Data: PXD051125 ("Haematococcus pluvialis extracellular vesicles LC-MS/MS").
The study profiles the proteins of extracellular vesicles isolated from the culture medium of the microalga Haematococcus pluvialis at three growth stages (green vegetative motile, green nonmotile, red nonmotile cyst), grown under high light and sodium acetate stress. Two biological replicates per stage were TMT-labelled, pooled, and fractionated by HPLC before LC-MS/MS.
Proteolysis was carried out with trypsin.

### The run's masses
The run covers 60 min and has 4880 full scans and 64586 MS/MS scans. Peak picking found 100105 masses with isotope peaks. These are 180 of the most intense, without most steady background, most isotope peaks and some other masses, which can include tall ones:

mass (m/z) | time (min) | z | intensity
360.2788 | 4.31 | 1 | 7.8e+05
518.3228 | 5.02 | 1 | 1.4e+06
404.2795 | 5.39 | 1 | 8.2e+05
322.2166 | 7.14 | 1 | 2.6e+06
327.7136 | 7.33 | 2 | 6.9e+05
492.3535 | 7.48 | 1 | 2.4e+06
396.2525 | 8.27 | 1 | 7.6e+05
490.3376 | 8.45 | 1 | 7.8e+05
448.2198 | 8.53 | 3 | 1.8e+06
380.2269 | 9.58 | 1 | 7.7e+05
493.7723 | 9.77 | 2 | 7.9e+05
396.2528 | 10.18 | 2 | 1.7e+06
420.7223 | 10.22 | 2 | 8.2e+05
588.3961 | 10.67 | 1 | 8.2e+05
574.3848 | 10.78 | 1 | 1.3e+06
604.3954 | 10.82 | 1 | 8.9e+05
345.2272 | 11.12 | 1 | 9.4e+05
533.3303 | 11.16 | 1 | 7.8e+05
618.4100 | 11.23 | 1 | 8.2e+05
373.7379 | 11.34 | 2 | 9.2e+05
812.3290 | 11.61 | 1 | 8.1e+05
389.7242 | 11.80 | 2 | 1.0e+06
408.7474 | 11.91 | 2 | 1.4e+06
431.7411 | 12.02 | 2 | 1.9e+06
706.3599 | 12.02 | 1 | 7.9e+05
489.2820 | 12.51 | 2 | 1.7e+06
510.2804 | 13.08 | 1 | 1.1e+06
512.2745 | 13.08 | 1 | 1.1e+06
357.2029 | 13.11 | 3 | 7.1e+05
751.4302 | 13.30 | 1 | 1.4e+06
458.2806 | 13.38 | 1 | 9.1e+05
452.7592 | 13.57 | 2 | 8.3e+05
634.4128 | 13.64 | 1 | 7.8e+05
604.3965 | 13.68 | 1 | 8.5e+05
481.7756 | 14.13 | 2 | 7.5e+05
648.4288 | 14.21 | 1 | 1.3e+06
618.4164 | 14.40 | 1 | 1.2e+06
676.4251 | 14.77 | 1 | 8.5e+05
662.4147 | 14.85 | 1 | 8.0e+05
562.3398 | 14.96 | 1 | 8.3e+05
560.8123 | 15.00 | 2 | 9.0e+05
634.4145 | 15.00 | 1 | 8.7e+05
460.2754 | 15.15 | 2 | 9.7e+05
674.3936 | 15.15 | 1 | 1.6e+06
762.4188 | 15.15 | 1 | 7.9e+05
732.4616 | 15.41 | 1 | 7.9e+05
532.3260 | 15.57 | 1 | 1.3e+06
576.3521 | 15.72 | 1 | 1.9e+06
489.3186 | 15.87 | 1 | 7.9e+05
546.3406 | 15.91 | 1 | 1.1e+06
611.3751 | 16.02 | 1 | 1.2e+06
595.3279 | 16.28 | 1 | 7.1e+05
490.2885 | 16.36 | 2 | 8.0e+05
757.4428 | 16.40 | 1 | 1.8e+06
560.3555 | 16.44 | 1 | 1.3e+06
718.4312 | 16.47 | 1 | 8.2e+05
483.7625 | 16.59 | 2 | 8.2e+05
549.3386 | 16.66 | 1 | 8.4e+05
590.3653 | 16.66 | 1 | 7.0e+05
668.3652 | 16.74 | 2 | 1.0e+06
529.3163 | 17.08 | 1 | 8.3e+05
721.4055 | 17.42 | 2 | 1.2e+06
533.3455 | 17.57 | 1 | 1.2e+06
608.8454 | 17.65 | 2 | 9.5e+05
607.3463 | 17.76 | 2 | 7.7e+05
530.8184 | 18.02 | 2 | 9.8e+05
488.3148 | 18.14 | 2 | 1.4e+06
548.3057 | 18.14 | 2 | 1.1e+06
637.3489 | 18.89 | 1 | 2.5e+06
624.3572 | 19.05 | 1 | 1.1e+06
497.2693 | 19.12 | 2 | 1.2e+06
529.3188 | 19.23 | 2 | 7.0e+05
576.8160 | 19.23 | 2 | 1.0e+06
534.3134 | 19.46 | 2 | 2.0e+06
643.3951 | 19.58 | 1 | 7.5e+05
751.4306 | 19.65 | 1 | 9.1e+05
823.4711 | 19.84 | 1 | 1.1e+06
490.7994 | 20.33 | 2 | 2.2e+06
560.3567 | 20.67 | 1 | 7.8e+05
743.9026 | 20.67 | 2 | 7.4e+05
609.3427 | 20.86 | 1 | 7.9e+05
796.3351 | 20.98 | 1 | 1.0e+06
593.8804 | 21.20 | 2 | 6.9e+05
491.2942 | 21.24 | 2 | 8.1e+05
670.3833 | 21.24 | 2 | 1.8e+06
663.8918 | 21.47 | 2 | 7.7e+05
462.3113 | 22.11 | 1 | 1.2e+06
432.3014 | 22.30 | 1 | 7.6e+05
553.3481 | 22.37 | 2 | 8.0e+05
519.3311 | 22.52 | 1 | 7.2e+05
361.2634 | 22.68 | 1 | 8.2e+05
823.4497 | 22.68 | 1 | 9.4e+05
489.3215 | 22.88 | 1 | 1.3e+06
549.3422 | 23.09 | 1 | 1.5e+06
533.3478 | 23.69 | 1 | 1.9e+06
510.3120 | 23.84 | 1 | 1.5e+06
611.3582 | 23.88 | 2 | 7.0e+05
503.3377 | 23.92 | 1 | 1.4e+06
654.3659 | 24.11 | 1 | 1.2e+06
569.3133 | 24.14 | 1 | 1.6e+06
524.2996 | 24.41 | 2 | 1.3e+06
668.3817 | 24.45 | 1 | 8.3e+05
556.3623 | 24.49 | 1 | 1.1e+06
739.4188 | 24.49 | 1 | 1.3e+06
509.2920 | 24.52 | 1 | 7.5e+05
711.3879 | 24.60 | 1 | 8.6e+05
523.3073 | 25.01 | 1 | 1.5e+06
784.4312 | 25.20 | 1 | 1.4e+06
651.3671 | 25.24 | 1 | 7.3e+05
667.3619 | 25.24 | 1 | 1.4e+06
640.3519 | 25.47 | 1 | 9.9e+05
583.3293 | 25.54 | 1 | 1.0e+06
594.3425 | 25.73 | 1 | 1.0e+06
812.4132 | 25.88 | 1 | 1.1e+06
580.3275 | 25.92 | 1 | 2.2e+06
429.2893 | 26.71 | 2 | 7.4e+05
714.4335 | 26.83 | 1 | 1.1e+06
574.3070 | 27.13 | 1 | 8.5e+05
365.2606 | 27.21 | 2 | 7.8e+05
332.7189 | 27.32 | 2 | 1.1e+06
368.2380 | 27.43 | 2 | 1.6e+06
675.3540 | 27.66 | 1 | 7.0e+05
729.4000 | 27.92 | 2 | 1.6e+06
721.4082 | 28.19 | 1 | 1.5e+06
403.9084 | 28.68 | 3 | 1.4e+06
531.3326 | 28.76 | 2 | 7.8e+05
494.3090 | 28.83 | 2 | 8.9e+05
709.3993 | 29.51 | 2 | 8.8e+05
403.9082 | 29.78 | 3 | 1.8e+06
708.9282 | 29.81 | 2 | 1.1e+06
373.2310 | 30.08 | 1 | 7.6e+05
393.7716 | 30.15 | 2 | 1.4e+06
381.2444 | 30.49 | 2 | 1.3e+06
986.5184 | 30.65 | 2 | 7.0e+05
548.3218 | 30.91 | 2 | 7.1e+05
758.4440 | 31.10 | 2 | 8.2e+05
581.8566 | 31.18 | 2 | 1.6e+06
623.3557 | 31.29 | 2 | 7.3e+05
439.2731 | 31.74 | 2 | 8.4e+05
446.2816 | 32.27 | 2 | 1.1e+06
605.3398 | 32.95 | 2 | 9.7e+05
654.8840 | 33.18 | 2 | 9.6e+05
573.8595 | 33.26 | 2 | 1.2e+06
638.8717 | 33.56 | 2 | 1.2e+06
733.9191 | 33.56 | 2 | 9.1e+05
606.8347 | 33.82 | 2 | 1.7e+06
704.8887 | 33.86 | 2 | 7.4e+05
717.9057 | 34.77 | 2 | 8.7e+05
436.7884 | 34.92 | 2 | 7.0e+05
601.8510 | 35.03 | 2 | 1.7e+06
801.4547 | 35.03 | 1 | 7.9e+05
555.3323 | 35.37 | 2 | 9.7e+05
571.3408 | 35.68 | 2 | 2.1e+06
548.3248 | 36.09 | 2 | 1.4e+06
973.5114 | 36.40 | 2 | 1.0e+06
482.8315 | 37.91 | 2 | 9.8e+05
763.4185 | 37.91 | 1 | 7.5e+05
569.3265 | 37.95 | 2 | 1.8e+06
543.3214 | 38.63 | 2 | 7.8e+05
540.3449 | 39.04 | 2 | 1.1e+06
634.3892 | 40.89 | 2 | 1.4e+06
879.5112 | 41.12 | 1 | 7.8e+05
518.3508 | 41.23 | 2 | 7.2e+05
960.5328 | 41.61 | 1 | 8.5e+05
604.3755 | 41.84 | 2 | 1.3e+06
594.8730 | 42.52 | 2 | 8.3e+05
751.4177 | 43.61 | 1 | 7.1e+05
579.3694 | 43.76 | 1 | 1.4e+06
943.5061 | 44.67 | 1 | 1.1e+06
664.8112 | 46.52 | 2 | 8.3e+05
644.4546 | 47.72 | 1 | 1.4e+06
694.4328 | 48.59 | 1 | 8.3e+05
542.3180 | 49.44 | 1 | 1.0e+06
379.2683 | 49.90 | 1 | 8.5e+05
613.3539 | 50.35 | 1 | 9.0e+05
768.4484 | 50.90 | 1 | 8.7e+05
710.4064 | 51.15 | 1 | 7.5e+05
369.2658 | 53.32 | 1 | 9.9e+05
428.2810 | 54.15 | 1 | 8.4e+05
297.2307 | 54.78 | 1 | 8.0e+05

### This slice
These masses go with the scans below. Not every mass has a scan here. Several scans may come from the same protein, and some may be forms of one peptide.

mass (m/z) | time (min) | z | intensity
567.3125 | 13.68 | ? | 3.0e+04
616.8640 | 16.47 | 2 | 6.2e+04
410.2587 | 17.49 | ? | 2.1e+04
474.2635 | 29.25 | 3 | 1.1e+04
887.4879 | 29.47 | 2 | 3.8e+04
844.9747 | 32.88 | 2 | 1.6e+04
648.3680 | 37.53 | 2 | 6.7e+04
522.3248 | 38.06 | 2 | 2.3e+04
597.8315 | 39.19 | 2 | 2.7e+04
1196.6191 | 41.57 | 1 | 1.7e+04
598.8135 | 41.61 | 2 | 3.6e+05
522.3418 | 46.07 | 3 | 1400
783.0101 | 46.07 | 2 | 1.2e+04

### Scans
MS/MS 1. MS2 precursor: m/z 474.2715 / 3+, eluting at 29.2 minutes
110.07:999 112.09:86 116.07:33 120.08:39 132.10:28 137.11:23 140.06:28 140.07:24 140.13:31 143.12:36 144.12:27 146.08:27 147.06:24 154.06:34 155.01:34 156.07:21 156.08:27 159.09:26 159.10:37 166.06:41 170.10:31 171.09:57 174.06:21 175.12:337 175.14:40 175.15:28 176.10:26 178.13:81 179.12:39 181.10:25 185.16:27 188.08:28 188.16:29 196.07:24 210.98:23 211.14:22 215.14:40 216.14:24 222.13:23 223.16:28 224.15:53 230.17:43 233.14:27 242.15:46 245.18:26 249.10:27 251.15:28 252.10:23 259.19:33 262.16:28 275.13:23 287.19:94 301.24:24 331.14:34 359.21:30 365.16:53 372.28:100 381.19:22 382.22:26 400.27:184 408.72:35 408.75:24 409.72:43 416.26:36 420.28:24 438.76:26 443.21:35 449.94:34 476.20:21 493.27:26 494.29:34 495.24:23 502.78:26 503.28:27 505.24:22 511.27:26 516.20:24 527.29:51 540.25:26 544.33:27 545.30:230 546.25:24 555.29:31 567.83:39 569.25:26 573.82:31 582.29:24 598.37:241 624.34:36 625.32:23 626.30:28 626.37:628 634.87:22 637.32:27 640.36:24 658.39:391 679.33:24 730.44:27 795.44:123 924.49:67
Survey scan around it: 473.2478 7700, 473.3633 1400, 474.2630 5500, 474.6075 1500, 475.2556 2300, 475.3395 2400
Explained peaks: {"110.07": "immonium H", "626.37": "b4", "658.39": "y5", "175.12": "y1", "598.37": "a4", "545.30": "y4", "400.27": "b2", "795.44": "y6", "372.28": "a2", "287.19": "b1", "112.09": "immonium R-NH3", "924.49": "y7", "527.29": "y4-H2O", "242.15": "int. LQ", "230.17": "cleaved tag", "416.26": "y3", "223.16": "int. HI-CO", "251.15": "int. HI", "503.28": "b7++", "438.76": "b6++", "511.27": "y8++", "382.22": "b5++", "211.14": "int. LP"}
Peptide: (tmt)-GLPEHIELQR 0.99
From: Plastid-encoded RNA polymerase subunit alpha (HaLaN_14038, A0A699Z439, Haematococcus lacustris)

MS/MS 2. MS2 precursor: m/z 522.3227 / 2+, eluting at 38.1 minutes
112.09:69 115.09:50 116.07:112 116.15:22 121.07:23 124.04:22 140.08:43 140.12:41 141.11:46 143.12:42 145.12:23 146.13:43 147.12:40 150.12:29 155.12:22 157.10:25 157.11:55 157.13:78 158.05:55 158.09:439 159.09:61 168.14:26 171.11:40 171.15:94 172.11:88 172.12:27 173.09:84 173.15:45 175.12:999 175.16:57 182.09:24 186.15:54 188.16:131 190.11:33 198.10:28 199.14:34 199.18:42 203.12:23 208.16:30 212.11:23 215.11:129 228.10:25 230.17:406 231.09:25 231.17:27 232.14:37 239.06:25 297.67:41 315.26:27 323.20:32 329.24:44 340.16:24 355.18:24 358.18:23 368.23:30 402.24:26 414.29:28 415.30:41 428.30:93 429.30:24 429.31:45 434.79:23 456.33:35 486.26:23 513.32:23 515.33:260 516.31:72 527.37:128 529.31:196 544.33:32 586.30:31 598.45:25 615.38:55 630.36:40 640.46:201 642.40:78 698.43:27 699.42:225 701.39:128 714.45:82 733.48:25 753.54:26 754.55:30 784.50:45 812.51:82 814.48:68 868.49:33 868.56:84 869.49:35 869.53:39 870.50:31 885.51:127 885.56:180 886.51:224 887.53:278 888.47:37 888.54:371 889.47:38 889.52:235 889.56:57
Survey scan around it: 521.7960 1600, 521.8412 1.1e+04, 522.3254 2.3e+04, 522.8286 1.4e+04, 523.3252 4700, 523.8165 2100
Explained peaks: {"175.12": "y1", "158.09": "y1-NH3", "230.17": "cleaved tag", "515.33": "y5", "699.42": "b5", "529.31": "b3", "215.11": "y2-NH3", "701.39": "y7", "812.51": "b6", "642.40": "b4", "112.09": "immonium R-NH3", "157.11": "y1-H2O", "630.36": "y6", "869.53": "b7", "232.14": "y2", "414.29": "b2", "315.26": "a1", "402.24": "y4", "513.32": "p-H2O++"}
Peptide: (tmt)-IADLGLGR 0.99
From: cyclin-dependent kinase (HaLaN_06399, A0A699YVX1, Haematococcus lacustris)

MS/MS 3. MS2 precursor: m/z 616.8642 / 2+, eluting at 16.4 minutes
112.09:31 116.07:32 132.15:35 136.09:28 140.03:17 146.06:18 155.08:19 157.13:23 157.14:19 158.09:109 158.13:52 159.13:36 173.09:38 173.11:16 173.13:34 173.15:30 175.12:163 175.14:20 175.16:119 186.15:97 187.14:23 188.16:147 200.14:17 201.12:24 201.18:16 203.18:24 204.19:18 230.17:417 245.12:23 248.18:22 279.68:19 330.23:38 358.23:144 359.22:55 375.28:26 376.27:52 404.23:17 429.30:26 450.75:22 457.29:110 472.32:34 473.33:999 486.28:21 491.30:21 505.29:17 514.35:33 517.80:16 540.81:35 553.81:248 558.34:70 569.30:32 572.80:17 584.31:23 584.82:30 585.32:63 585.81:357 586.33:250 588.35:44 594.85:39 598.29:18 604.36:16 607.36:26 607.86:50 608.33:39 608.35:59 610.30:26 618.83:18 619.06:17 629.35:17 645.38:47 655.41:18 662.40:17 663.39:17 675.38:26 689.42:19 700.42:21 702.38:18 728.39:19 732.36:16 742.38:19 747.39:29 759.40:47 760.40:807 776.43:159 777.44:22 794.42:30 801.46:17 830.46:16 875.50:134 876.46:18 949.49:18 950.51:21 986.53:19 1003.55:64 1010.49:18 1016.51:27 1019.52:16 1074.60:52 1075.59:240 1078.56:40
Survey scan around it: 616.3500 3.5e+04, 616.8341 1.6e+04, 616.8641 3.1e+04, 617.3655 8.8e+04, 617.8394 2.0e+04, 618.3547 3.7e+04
Explained peaks: {"473.33": "y2", "760.40": "b5", "230.17": "cleaved tag", "776.43": "y5", "358.23": "b1", "875.50": "y6", "457.29": "b2", "558.34": "b3", "608.35": "p-NH3++", "376.27": "y1", "607.86": "p-H2O++", "759.40": "y5-NH3", "645.38": "b4", "588.35": "y3", "330.23": "a1", "173.13": "int. VT-CO", "675.38": "y4", "429.30": "a2", "201.12": "int. VT", "742.38": "b5-H2O"}
Peptide: (tmt)-QVTSDPK(tmt) 0.99
From: Phospholipid-transporting ATPase (HaLaN_10252, A0A699YYC8, Haematococcus lacustris)

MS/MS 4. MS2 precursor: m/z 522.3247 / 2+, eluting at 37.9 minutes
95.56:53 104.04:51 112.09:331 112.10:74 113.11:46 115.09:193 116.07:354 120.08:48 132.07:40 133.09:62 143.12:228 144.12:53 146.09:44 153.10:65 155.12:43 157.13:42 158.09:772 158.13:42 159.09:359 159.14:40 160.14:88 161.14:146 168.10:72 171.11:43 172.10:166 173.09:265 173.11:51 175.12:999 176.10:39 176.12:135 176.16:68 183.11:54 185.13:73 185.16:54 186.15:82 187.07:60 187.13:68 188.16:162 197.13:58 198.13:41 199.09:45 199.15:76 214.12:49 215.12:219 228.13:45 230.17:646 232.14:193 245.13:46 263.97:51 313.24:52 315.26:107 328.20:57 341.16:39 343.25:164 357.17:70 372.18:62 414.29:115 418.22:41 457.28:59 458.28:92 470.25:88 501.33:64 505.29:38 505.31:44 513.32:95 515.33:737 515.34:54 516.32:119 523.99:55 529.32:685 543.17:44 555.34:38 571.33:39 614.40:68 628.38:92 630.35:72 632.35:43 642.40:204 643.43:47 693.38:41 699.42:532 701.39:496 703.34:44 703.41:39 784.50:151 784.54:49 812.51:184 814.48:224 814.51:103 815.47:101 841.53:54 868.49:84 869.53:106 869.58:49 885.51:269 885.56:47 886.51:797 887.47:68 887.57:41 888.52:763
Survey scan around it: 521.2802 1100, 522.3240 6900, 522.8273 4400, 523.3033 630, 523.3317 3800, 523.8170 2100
Same precursor as scan 2 and at about the same time. Recurring here: that scan's b5, b6, b7, y1, y2, y5, y6 and y7.
Explained peaks: {"175.12": "y1", "158.09": "y1-NH3", "515.33": "y5", "529.32": "b3", "230.17": "cleaved tag", "699.42": "b5", "701.39": "y7", "112.09": "immonium R-NH3", "215.12": "y2-NH3", "642.40": "b4", "232.14": "y2", "812.51": "b6", "343.25": "b1", "414.29": "b2", "315.26": "a1", "869.53": "b7", "513.32": "p-H2O++", "630.35": "y6", "357.17": "int. ADLG", "614.40": "a4", "501.33": "a3", "328.20": "y3-NH3", "841.53": "a7", "228.13": "int. GLG"}
Peptide: (tmt)-IADLGLGR 0.98
From: cyclin-dependent kinase (HaLaN_06399, A0A699YVX1, Haematococcus lacustris)

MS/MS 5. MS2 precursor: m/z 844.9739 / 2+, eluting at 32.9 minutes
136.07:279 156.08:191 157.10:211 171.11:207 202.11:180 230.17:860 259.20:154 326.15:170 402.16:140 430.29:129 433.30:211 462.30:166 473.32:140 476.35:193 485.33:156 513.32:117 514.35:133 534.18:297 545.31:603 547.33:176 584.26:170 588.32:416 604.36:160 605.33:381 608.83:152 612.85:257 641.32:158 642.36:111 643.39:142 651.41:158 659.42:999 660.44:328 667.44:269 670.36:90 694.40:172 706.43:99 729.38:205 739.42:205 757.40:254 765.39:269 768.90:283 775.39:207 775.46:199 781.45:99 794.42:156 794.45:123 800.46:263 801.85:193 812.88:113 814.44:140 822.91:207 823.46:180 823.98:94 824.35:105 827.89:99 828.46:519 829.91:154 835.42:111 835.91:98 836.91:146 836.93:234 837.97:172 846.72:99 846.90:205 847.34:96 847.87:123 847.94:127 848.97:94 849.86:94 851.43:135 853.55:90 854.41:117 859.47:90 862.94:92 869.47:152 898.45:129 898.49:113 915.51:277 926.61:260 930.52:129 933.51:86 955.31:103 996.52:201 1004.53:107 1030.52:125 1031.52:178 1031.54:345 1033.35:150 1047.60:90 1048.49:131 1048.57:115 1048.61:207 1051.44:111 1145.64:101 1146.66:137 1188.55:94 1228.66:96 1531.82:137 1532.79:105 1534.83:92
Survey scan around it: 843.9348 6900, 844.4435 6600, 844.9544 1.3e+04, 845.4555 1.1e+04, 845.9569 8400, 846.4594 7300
Explained peaks: {"659.42": "y4", "230.17": "cleaved tag", "545.31": "b3", "828.46": "b6", "915.51": "b7", "800.46": "a6", "729.38": "b5", "1030.52": "b8", "642.36": "b4", "1047.60": "y8"}
Peptide: (tmt)-SDIPSVSDPVSK(tmt) 0.95
From: Uncharacterized protein (HaLaN_12984, A0A699Z1X8, Haematococcus lacustris)

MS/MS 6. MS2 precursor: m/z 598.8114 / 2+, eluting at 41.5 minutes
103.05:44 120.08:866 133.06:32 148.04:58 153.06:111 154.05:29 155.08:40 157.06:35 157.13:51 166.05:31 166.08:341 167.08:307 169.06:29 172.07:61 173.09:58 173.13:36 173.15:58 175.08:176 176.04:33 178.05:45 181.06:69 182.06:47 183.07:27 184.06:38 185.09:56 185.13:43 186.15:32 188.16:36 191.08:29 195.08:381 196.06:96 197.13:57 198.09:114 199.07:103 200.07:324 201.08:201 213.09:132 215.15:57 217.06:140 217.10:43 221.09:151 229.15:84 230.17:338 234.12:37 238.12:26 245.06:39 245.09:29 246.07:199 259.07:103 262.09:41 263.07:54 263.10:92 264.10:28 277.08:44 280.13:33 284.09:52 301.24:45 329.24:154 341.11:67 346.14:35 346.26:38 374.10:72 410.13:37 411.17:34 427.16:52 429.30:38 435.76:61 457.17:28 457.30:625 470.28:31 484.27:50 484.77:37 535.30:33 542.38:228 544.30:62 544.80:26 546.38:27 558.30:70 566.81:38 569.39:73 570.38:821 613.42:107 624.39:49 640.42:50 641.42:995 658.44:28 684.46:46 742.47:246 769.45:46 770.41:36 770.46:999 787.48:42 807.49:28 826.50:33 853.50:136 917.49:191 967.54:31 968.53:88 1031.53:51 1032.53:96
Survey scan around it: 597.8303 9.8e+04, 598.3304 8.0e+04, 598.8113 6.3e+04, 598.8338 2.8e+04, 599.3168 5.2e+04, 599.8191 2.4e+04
Explained peaks: {"770.46": "b5", "641.42": "b4", "120.08": "immonium F", "570.38": "b3", "457.30": "b2", "166.08": "y1", "230.17": "cleaved tag", "742.47": "a5", "542.38": "a3", "917.49": "b6", "329.24": "b1", "853.50": "b6-CH4SO", "613.42": "a4", "259.07": "int. EM(ox)-H2O", "263.10": "y2-NH3", "427.16": "y3", "157.13": "int. LA-CO", "1031.53": "b7", "624.39": "b4-NH3", "301.24": "a1", "277.08": "int. EM(ox)", "185.13": "int. LA", "262.09": "int. M(ox)N", "429.30": "a2", "566.81": "p-CH4SO++", "410.13": "y3-NH3", "280.13": "y2", "967.54": "b7-CH4SO"}
Peptide: (tmt)-VQLAEM(ox)NF 0.99
From: Cytochrome f (petA, A0A0S2IDG2, Haematococcus lacustris)

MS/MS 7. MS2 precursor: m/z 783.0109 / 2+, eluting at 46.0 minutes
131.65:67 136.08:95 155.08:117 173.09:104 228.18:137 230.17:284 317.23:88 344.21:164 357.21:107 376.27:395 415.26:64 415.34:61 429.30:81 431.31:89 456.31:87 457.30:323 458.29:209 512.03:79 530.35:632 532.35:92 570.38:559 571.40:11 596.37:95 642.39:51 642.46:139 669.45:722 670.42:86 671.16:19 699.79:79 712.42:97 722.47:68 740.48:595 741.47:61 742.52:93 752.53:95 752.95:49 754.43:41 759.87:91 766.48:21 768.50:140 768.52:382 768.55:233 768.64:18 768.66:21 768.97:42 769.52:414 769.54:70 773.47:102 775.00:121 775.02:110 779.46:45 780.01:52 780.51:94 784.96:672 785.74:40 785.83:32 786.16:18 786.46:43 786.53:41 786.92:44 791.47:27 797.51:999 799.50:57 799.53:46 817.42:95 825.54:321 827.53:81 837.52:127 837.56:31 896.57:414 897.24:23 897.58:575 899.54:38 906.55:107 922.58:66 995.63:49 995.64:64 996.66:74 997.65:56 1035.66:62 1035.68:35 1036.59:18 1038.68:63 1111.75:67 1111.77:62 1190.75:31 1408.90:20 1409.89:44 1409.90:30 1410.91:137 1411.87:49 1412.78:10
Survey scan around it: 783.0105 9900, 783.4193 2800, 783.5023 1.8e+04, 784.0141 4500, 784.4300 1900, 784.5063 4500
Explained peaks: {"797.51": "y6", "669.45": "b4", "530.35": "y3", "740.48": "y5", "570.38": "b3", "896.57": "y7", "376.27": "y1", "768.52": "b5", "457.30": "b2", "825.54": "b6", "344.21": "b1", "155.08": "int. GP", "429.30": "a2", "922.58": "b7", "995.64": "y8", "1035.68": "b8"}
Peptide: (tmt)-NILVVGPLPGK(tmt) 0.99
From: Cytochrome f (petA, A0A0S2IDG2, Haematococcus lacustris)

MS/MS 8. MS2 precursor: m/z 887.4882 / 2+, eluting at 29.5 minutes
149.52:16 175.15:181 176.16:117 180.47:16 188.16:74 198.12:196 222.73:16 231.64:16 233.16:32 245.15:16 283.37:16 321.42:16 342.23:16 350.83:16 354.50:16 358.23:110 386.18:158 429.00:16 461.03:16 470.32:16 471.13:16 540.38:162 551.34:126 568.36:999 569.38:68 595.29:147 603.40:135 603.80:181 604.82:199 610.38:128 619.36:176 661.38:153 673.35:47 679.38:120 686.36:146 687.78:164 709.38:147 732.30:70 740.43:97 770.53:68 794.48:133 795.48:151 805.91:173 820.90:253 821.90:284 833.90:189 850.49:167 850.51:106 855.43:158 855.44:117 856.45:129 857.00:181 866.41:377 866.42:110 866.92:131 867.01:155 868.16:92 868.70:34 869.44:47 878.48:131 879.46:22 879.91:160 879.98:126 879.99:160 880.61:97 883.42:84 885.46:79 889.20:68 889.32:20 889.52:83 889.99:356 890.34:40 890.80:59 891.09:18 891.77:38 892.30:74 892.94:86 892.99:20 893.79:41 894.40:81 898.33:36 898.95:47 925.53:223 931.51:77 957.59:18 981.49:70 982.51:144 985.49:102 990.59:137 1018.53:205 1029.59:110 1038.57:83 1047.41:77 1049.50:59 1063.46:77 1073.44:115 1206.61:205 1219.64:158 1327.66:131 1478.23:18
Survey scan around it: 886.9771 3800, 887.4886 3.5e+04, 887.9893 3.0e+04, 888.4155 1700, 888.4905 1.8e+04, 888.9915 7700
Explained peaks: {"568.36": "b3", "1206.61": "y9", "603.80": "y9++", "850.49": "b6", "540.38": "a3", "595.29": "y9-NH3++", "878.48": "p-H2O++", "1327.66": "b10", "610.38": "y3", "551.34": "b3-NH3", "358.23": "b1", "981.49": "y7"}
Peptide: (tmt)-QPLPQGPGC(cam)YAK(tmt) 0.98
From: Uncharacterized protein (HaLaN_20597, A0A699ZJU9, Haematococcus lacustris)

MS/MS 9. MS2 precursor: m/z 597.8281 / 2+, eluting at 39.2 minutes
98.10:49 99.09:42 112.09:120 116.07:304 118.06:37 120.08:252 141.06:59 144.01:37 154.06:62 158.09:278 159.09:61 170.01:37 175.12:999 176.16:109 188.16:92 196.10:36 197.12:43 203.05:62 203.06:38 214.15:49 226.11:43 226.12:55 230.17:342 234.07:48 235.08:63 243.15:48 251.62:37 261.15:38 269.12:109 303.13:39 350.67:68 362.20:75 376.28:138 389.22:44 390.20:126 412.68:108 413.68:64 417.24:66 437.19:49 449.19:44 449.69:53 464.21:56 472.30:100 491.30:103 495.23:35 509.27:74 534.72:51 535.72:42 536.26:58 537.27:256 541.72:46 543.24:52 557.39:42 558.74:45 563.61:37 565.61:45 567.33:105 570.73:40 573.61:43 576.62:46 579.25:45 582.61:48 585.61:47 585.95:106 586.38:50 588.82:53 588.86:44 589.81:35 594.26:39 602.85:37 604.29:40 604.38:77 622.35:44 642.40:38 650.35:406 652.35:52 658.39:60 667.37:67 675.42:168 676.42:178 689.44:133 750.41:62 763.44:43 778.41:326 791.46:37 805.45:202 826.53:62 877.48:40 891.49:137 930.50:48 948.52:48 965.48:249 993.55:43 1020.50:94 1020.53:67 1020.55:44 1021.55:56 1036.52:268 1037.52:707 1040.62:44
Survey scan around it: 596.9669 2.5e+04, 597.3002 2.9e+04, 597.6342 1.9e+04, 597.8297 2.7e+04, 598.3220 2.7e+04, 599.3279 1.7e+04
Explained peaks: {"175.12": "y1", "650.35": "b3", "230.17": "cleaved tag", "778.41": "b4", "158.09": "y1-NH3", "537.27": "b2", "120.08": "immonium F", "805.45": "y6", "891.49": "b5", "390.20": "b1", "112.09": "immonium R-NH3", "362.20": "a1", "509.27": "a2", "1020.53": "b6", "417.24": "y3", "750.41": "a4", "658.39": "y5", "588.82": "p-H2O++", "622.35": "a3", "389.22": "int. FLQ"}
Peptide: (tmt)-C(cam)FLQLER 0.95
From: Uncharacterized protein (HaLaN_12984, A0A699Z1X8, Haematococcus lacustris)

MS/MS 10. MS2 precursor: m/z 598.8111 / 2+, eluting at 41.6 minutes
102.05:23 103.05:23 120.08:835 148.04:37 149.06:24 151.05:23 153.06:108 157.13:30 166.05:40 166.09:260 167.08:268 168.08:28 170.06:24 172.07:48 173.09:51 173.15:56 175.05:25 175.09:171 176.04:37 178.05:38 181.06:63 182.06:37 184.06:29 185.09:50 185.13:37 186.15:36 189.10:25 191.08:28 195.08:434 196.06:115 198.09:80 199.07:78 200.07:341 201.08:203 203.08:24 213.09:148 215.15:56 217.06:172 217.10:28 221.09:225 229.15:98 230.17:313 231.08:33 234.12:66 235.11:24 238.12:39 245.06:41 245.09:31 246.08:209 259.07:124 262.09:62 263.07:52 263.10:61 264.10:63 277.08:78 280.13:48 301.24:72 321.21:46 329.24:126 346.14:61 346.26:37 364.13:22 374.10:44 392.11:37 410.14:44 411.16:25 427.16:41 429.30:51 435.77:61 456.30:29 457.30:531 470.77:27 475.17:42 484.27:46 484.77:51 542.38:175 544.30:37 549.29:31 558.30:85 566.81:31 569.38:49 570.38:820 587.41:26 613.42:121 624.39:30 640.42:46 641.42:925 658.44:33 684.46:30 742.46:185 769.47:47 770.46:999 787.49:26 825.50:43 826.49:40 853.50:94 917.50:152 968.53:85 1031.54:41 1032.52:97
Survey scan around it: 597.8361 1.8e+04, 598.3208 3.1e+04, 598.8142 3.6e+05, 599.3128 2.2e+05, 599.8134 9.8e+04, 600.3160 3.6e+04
The same precursor as scan 6 and at about the same time. The peaks in common include that scan's b3, b4, b5, b6, b7, y1, y2 and y3.
Explained peaks: {"770.46": "b5", "641.42": "b4", "120.08": "immonium F", "570.38": "b3", "457.30": "b2", "230.17": "cleaved tag", "166.09": "y1", "742.46": "a5", "542.38": "a3", "917.50": "b6", "329.24": "b1", "259.07": "int. EM(ox)-H2O", "613.42": "a4", "853.50": "b6-CH4SO", "277.08": "int. EM(ox)", "301.24": "a1", "262.09": "int. M(ox)N", "263.10": "y2-NH3", "429.30": "a2", "280.13": "y2", "410.14": "y3-NH3", "1031.54": "b7", "427.16": "y3", "185.13": "int. LA", "566.81": "p-CH4SO++", "624.39": "b4-NH3", "157.13": "int. LA-CO", "102.05": "immonium E"}
Peptide: (tmt)-VQLAEM(ox)NF 0.99
From: Cytochrome f (petA, A0A0S2IDG2, Haematococcus lacustris)

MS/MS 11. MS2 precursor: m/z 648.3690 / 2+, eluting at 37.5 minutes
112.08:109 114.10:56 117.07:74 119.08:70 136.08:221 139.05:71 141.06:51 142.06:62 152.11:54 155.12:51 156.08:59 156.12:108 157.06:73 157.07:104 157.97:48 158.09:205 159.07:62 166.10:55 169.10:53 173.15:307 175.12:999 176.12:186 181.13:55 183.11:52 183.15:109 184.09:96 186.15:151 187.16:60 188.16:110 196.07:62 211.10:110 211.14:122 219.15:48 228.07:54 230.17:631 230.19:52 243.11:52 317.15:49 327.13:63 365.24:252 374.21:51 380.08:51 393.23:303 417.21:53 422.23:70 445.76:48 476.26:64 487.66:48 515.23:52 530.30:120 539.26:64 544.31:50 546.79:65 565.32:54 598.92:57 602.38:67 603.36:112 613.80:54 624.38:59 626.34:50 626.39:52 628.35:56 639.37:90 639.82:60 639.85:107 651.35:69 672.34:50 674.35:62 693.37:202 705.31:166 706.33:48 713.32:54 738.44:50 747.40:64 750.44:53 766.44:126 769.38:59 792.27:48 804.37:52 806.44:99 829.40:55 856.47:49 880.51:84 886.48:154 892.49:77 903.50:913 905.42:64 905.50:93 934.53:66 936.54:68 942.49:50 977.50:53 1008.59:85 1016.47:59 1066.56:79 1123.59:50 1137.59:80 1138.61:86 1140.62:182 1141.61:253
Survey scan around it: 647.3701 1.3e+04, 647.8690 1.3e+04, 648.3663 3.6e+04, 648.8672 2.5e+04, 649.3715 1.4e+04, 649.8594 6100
Explained peaks: {"175.12": "y1", "903.50": "y8", "230.17": "cleaved tag", "393.23": "b1", "365.24": "a1", "136.08": "immonium Y", "158.09": "y1-NH3", "693.37": "y6", "886.48": "y8-NH3", "766.44": "b4", "530.30": "y5", "603.36": "b3", "639.85": "p-NH3++", "806.44": "y7", "639.37": "p-H2O++", "936.54": "b6", "243.11": "int. GAN", "374.21": "int. PIY", "738.44": "a4"}
Peptide: (tmt)-YPIYLGANR 0.99
From: Cytochrome f (petA, A0A0S2IDG2, Haematococcus lacustris)

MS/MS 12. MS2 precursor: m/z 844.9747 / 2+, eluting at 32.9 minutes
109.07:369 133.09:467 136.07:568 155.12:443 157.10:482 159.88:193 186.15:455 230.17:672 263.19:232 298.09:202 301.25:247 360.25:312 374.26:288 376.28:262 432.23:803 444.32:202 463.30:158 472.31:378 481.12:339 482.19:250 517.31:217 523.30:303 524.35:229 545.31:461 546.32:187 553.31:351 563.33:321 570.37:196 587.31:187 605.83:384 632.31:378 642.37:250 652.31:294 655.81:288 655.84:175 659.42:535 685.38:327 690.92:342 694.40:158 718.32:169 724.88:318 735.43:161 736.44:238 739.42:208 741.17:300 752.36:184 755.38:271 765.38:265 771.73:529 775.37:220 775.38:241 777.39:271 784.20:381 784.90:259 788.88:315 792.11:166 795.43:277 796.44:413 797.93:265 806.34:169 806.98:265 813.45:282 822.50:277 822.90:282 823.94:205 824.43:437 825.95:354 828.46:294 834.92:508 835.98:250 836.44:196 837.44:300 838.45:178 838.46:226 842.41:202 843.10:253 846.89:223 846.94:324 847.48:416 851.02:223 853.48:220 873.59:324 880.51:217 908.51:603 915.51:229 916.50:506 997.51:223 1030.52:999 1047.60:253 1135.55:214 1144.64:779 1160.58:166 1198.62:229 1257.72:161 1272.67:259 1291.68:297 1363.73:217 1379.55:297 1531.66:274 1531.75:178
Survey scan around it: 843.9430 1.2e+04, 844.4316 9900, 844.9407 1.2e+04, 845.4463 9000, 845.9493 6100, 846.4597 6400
Same precursor as scan 5 and at about the same time. Shared peaks include that scan's b3, b4, b6, b7, b8, y4 and y8.
Explained peaks: {"1030.52": "b8", "432.23": "b2", "1144.64": "y9", "230.17": "cleaved tag", "659.42": "y4", "545.31": "b3", "828.46": "b6", "376.28": "y1", "1047.60": "y8", "642.37": "b4", "835.98": "p-H2O++", "915.51": "b7", "1257.72": "y10", "463.30": "y2"}
Peptide: (tmt)-SDIPSVSDPVSK(tmt) 0.99
From: Uncharacterized protein (HaLaN_12984, A0A699Z1X8, Haematococcus lacustris)

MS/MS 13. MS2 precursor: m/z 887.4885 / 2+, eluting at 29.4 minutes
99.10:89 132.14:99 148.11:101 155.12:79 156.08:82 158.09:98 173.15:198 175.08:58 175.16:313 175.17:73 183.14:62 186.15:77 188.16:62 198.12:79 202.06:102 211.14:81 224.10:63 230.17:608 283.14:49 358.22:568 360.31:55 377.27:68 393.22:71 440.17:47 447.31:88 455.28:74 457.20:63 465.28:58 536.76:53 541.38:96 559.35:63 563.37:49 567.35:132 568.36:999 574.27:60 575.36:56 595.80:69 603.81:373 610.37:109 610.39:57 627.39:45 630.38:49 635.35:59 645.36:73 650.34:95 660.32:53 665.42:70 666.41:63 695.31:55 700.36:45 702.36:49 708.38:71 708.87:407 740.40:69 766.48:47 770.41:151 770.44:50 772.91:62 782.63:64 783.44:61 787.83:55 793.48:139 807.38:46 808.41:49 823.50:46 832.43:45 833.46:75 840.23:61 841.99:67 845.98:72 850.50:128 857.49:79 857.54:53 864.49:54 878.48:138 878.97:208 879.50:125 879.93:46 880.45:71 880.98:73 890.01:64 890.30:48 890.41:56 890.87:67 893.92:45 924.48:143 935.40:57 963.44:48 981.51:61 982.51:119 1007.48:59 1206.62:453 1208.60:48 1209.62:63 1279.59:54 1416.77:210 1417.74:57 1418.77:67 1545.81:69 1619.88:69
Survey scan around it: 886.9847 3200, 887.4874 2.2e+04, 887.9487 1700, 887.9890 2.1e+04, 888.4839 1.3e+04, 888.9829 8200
Same precursor as scan 8 and at about the same time. Shared peaks include scan 8's b1, b3, b6, y3, y7, y9 and y9++.
Explained peaks: {"568.36": "b3", "230.17": "cleaved tag", "358.22": "b1", "1206.62": "y9", "708.87": "y11++", "603.81": "y9++", "1416.77": "y11", "878.97": "p-NH3++", "770.41": "y4", "924.48": "y6", "793.48": "b5", "878.48": "p-H2O++", "850.50": "b6", "610.37": "y3", "447.31": "y2", "833.46": "b6-NH3", "455.28": "b2", "665.42": "b4", "981.51": "y7", "700.36": "y11-NH3++"}
Peptide: (tmt)-QPLPQGPGC(cam)YAK(tmt) 0.99
From: Uncharacterized protein (HaLaN_20597, A0A699ZJU9, Haematococcus lacustris)

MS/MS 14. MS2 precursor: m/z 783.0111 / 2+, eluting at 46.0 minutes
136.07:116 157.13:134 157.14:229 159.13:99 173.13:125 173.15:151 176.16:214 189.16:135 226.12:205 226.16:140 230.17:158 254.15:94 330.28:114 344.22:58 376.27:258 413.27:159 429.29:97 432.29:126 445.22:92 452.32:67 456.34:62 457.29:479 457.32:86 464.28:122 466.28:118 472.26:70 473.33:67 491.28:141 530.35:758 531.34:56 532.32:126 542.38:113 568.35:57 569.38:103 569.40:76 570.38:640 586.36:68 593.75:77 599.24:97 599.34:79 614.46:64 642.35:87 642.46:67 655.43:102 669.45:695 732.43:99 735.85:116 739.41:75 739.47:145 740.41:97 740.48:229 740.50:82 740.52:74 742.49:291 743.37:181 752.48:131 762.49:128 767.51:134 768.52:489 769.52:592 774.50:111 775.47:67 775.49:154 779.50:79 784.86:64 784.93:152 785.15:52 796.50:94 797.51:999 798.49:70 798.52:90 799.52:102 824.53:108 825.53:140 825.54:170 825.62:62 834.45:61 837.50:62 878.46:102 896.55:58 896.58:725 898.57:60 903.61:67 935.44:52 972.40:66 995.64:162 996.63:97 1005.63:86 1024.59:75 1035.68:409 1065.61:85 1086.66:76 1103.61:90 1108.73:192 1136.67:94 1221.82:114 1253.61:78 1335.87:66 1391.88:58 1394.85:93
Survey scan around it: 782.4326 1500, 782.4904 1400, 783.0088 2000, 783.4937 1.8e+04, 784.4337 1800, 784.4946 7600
Same precursor as scan 7 and at about the same time. The peaks in common include scan 7's b6, b8, y1, y3, y5, y6, y7 and y8.
Explained peaks: {"797.51": "y6", "530.35": "y3", "896.58": "y7", "669.45": "b4", "570.38": "b3", "768.52": "b5", "457.29": "b2", "1035.68": "b8", "376.27": "y1", "740.48": "y5", "1108.73": "y9", "825.54": "b6", "995.64": "y8", "230.17": "cleaved tag", "1221.82": "y10", "542.38": "a3", "774.50": "p-NH3++", "429.29": "a2", "254.15": "int. VGP", "740.52": "a5", "344.22": "b1"}
Peptide: (tmt)-NILVVGPLPGK(tmt) 0.99
From: Cytochrome f (petA, A0A0S2IDG2, Haematococcus lacustris)

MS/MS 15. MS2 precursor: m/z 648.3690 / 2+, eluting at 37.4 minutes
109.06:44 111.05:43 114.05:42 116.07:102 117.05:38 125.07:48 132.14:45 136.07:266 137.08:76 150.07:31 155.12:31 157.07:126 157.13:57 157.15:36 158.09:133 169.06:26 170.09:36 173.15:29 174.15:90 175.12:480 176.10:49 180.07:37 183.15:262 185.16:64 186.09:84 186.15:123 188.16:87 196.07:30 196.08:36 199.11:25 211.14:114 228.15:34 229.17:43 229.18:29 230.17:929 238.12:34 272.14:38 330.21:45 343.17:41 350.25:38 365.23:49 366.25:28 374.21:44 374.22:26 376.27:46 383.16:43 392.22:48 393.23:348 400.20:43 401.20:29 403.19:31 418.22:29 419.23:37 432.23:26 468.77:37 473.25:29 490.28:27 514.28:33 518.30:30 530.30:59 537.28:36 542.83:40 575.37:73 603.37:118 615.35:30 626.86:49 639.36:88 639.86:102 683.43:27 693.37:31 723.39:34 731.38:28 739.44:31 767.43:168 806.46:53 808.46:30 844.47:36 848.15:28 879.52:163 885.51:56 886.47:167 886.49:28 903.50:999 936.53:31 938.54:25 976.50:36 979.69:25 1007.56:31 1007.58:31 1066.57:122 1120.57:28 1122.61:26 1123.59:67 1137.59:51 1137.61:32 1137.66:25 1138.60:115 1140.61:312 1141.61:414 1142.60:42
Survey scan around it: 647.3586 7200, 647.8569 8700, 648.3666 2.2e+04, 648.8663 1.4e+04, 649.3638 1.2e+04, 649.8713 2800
Same precursor as scan 11 and at about the same time. Recurring here: that scan's b1, b3, b6, y1, y5, y6, y7 and y8.
Explained peaks: {"903.50": "y8", "230.17": "cleaved tag", "175.12": "y1", "393.23": "b1", "136.07": "immonium Y", "886.47": "y8-NH3", "879.52": "b5", "158.09": "y1-NH3", "603.37": "b3", "639.86": "p-NH3++", "639.36": "p-H2O++", "575.37": "a3", "530.30": "y5", "806.46": "y7", "365.23": "a1", "374.21": "int. PIY", "400.20": "y4-NH3", "343.17": "y3-NH3", "272.14": "y2-NH3", "936.53": "b6", "1007.58": "b7", "693.37": "y6"}
Peptide: (tmt)-YPIYLGANR 0.99
From: Cytochrome f (petA, A0A0S2IDG2, Haematococcus lacustris)

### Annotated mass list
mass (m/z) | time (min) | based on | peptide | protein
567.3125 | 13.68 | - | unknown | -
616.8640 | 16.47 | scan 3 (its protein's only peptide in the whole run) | (tmt)-QVTSDPK(tmt) | Phospholipid-transporting ATPase (A0A699YYC8) (rests on one peptide)
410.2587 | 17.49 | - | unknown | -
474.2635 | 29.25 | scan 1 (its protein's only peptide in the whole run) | (tmt)-GLPEHIELQR | Plastid-encoded RNA polymerase subunit alpha (A0A699Z439) (rests on one peptide)
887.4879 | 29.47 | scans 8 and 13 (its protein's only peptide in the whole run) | (tmt)-QPLPQGPGC(cam)YAK(tmt) | Uncharacterized protein (A0A699ZJU9) (rests on one peptide)
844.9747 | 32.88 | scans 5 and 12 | (tmt)-SDIPSVSDPVSK(tmt) | Uncharacterized protein (A0A699Z1X8)
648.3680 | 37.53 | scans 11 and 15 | (tmt)-YPIYLGANR | petA
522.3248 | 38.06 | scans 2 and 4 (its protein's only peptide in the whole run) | (tmt)-IADLGLGR | cyclin-dependent kinase (A0A699YVX1) (rests on one peptide)
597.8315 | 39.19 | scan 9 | (tmt)-C(cam)FLQLER | Uncharacterized protein (A0A699Z1X8)
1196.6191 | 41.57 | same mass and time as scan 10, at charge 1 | (tmt)-VQLAEM(ox)NF | petA
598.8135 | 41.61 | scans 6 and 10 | (tmt)-VQLAEM(ox)NF | petA
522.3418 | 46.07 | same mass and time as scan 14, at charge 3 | (tmt)-NILVVGPLPGK(tmt) | petA
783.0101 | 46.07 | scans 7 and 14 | (tmt)-NILVVGPLPGK(tmt) | petA

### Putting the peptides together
- Scans 5, 9 and 12: 2 peptides of Uncharacterized protein (HaLaN_12984, A0A699Z1X8, Haematococcus lacustris). These scans cover residues 198-204 and 267-278 of its 339 residues.
- Scans 6, 7, 10, 11, 14 and 15: 3 peptides of Cytochrome f (petA, A0A0S2IDG2, Haematococcus lacustris). These scans cover residues 138-148, 173-181 and 306-313 of its 313 residues.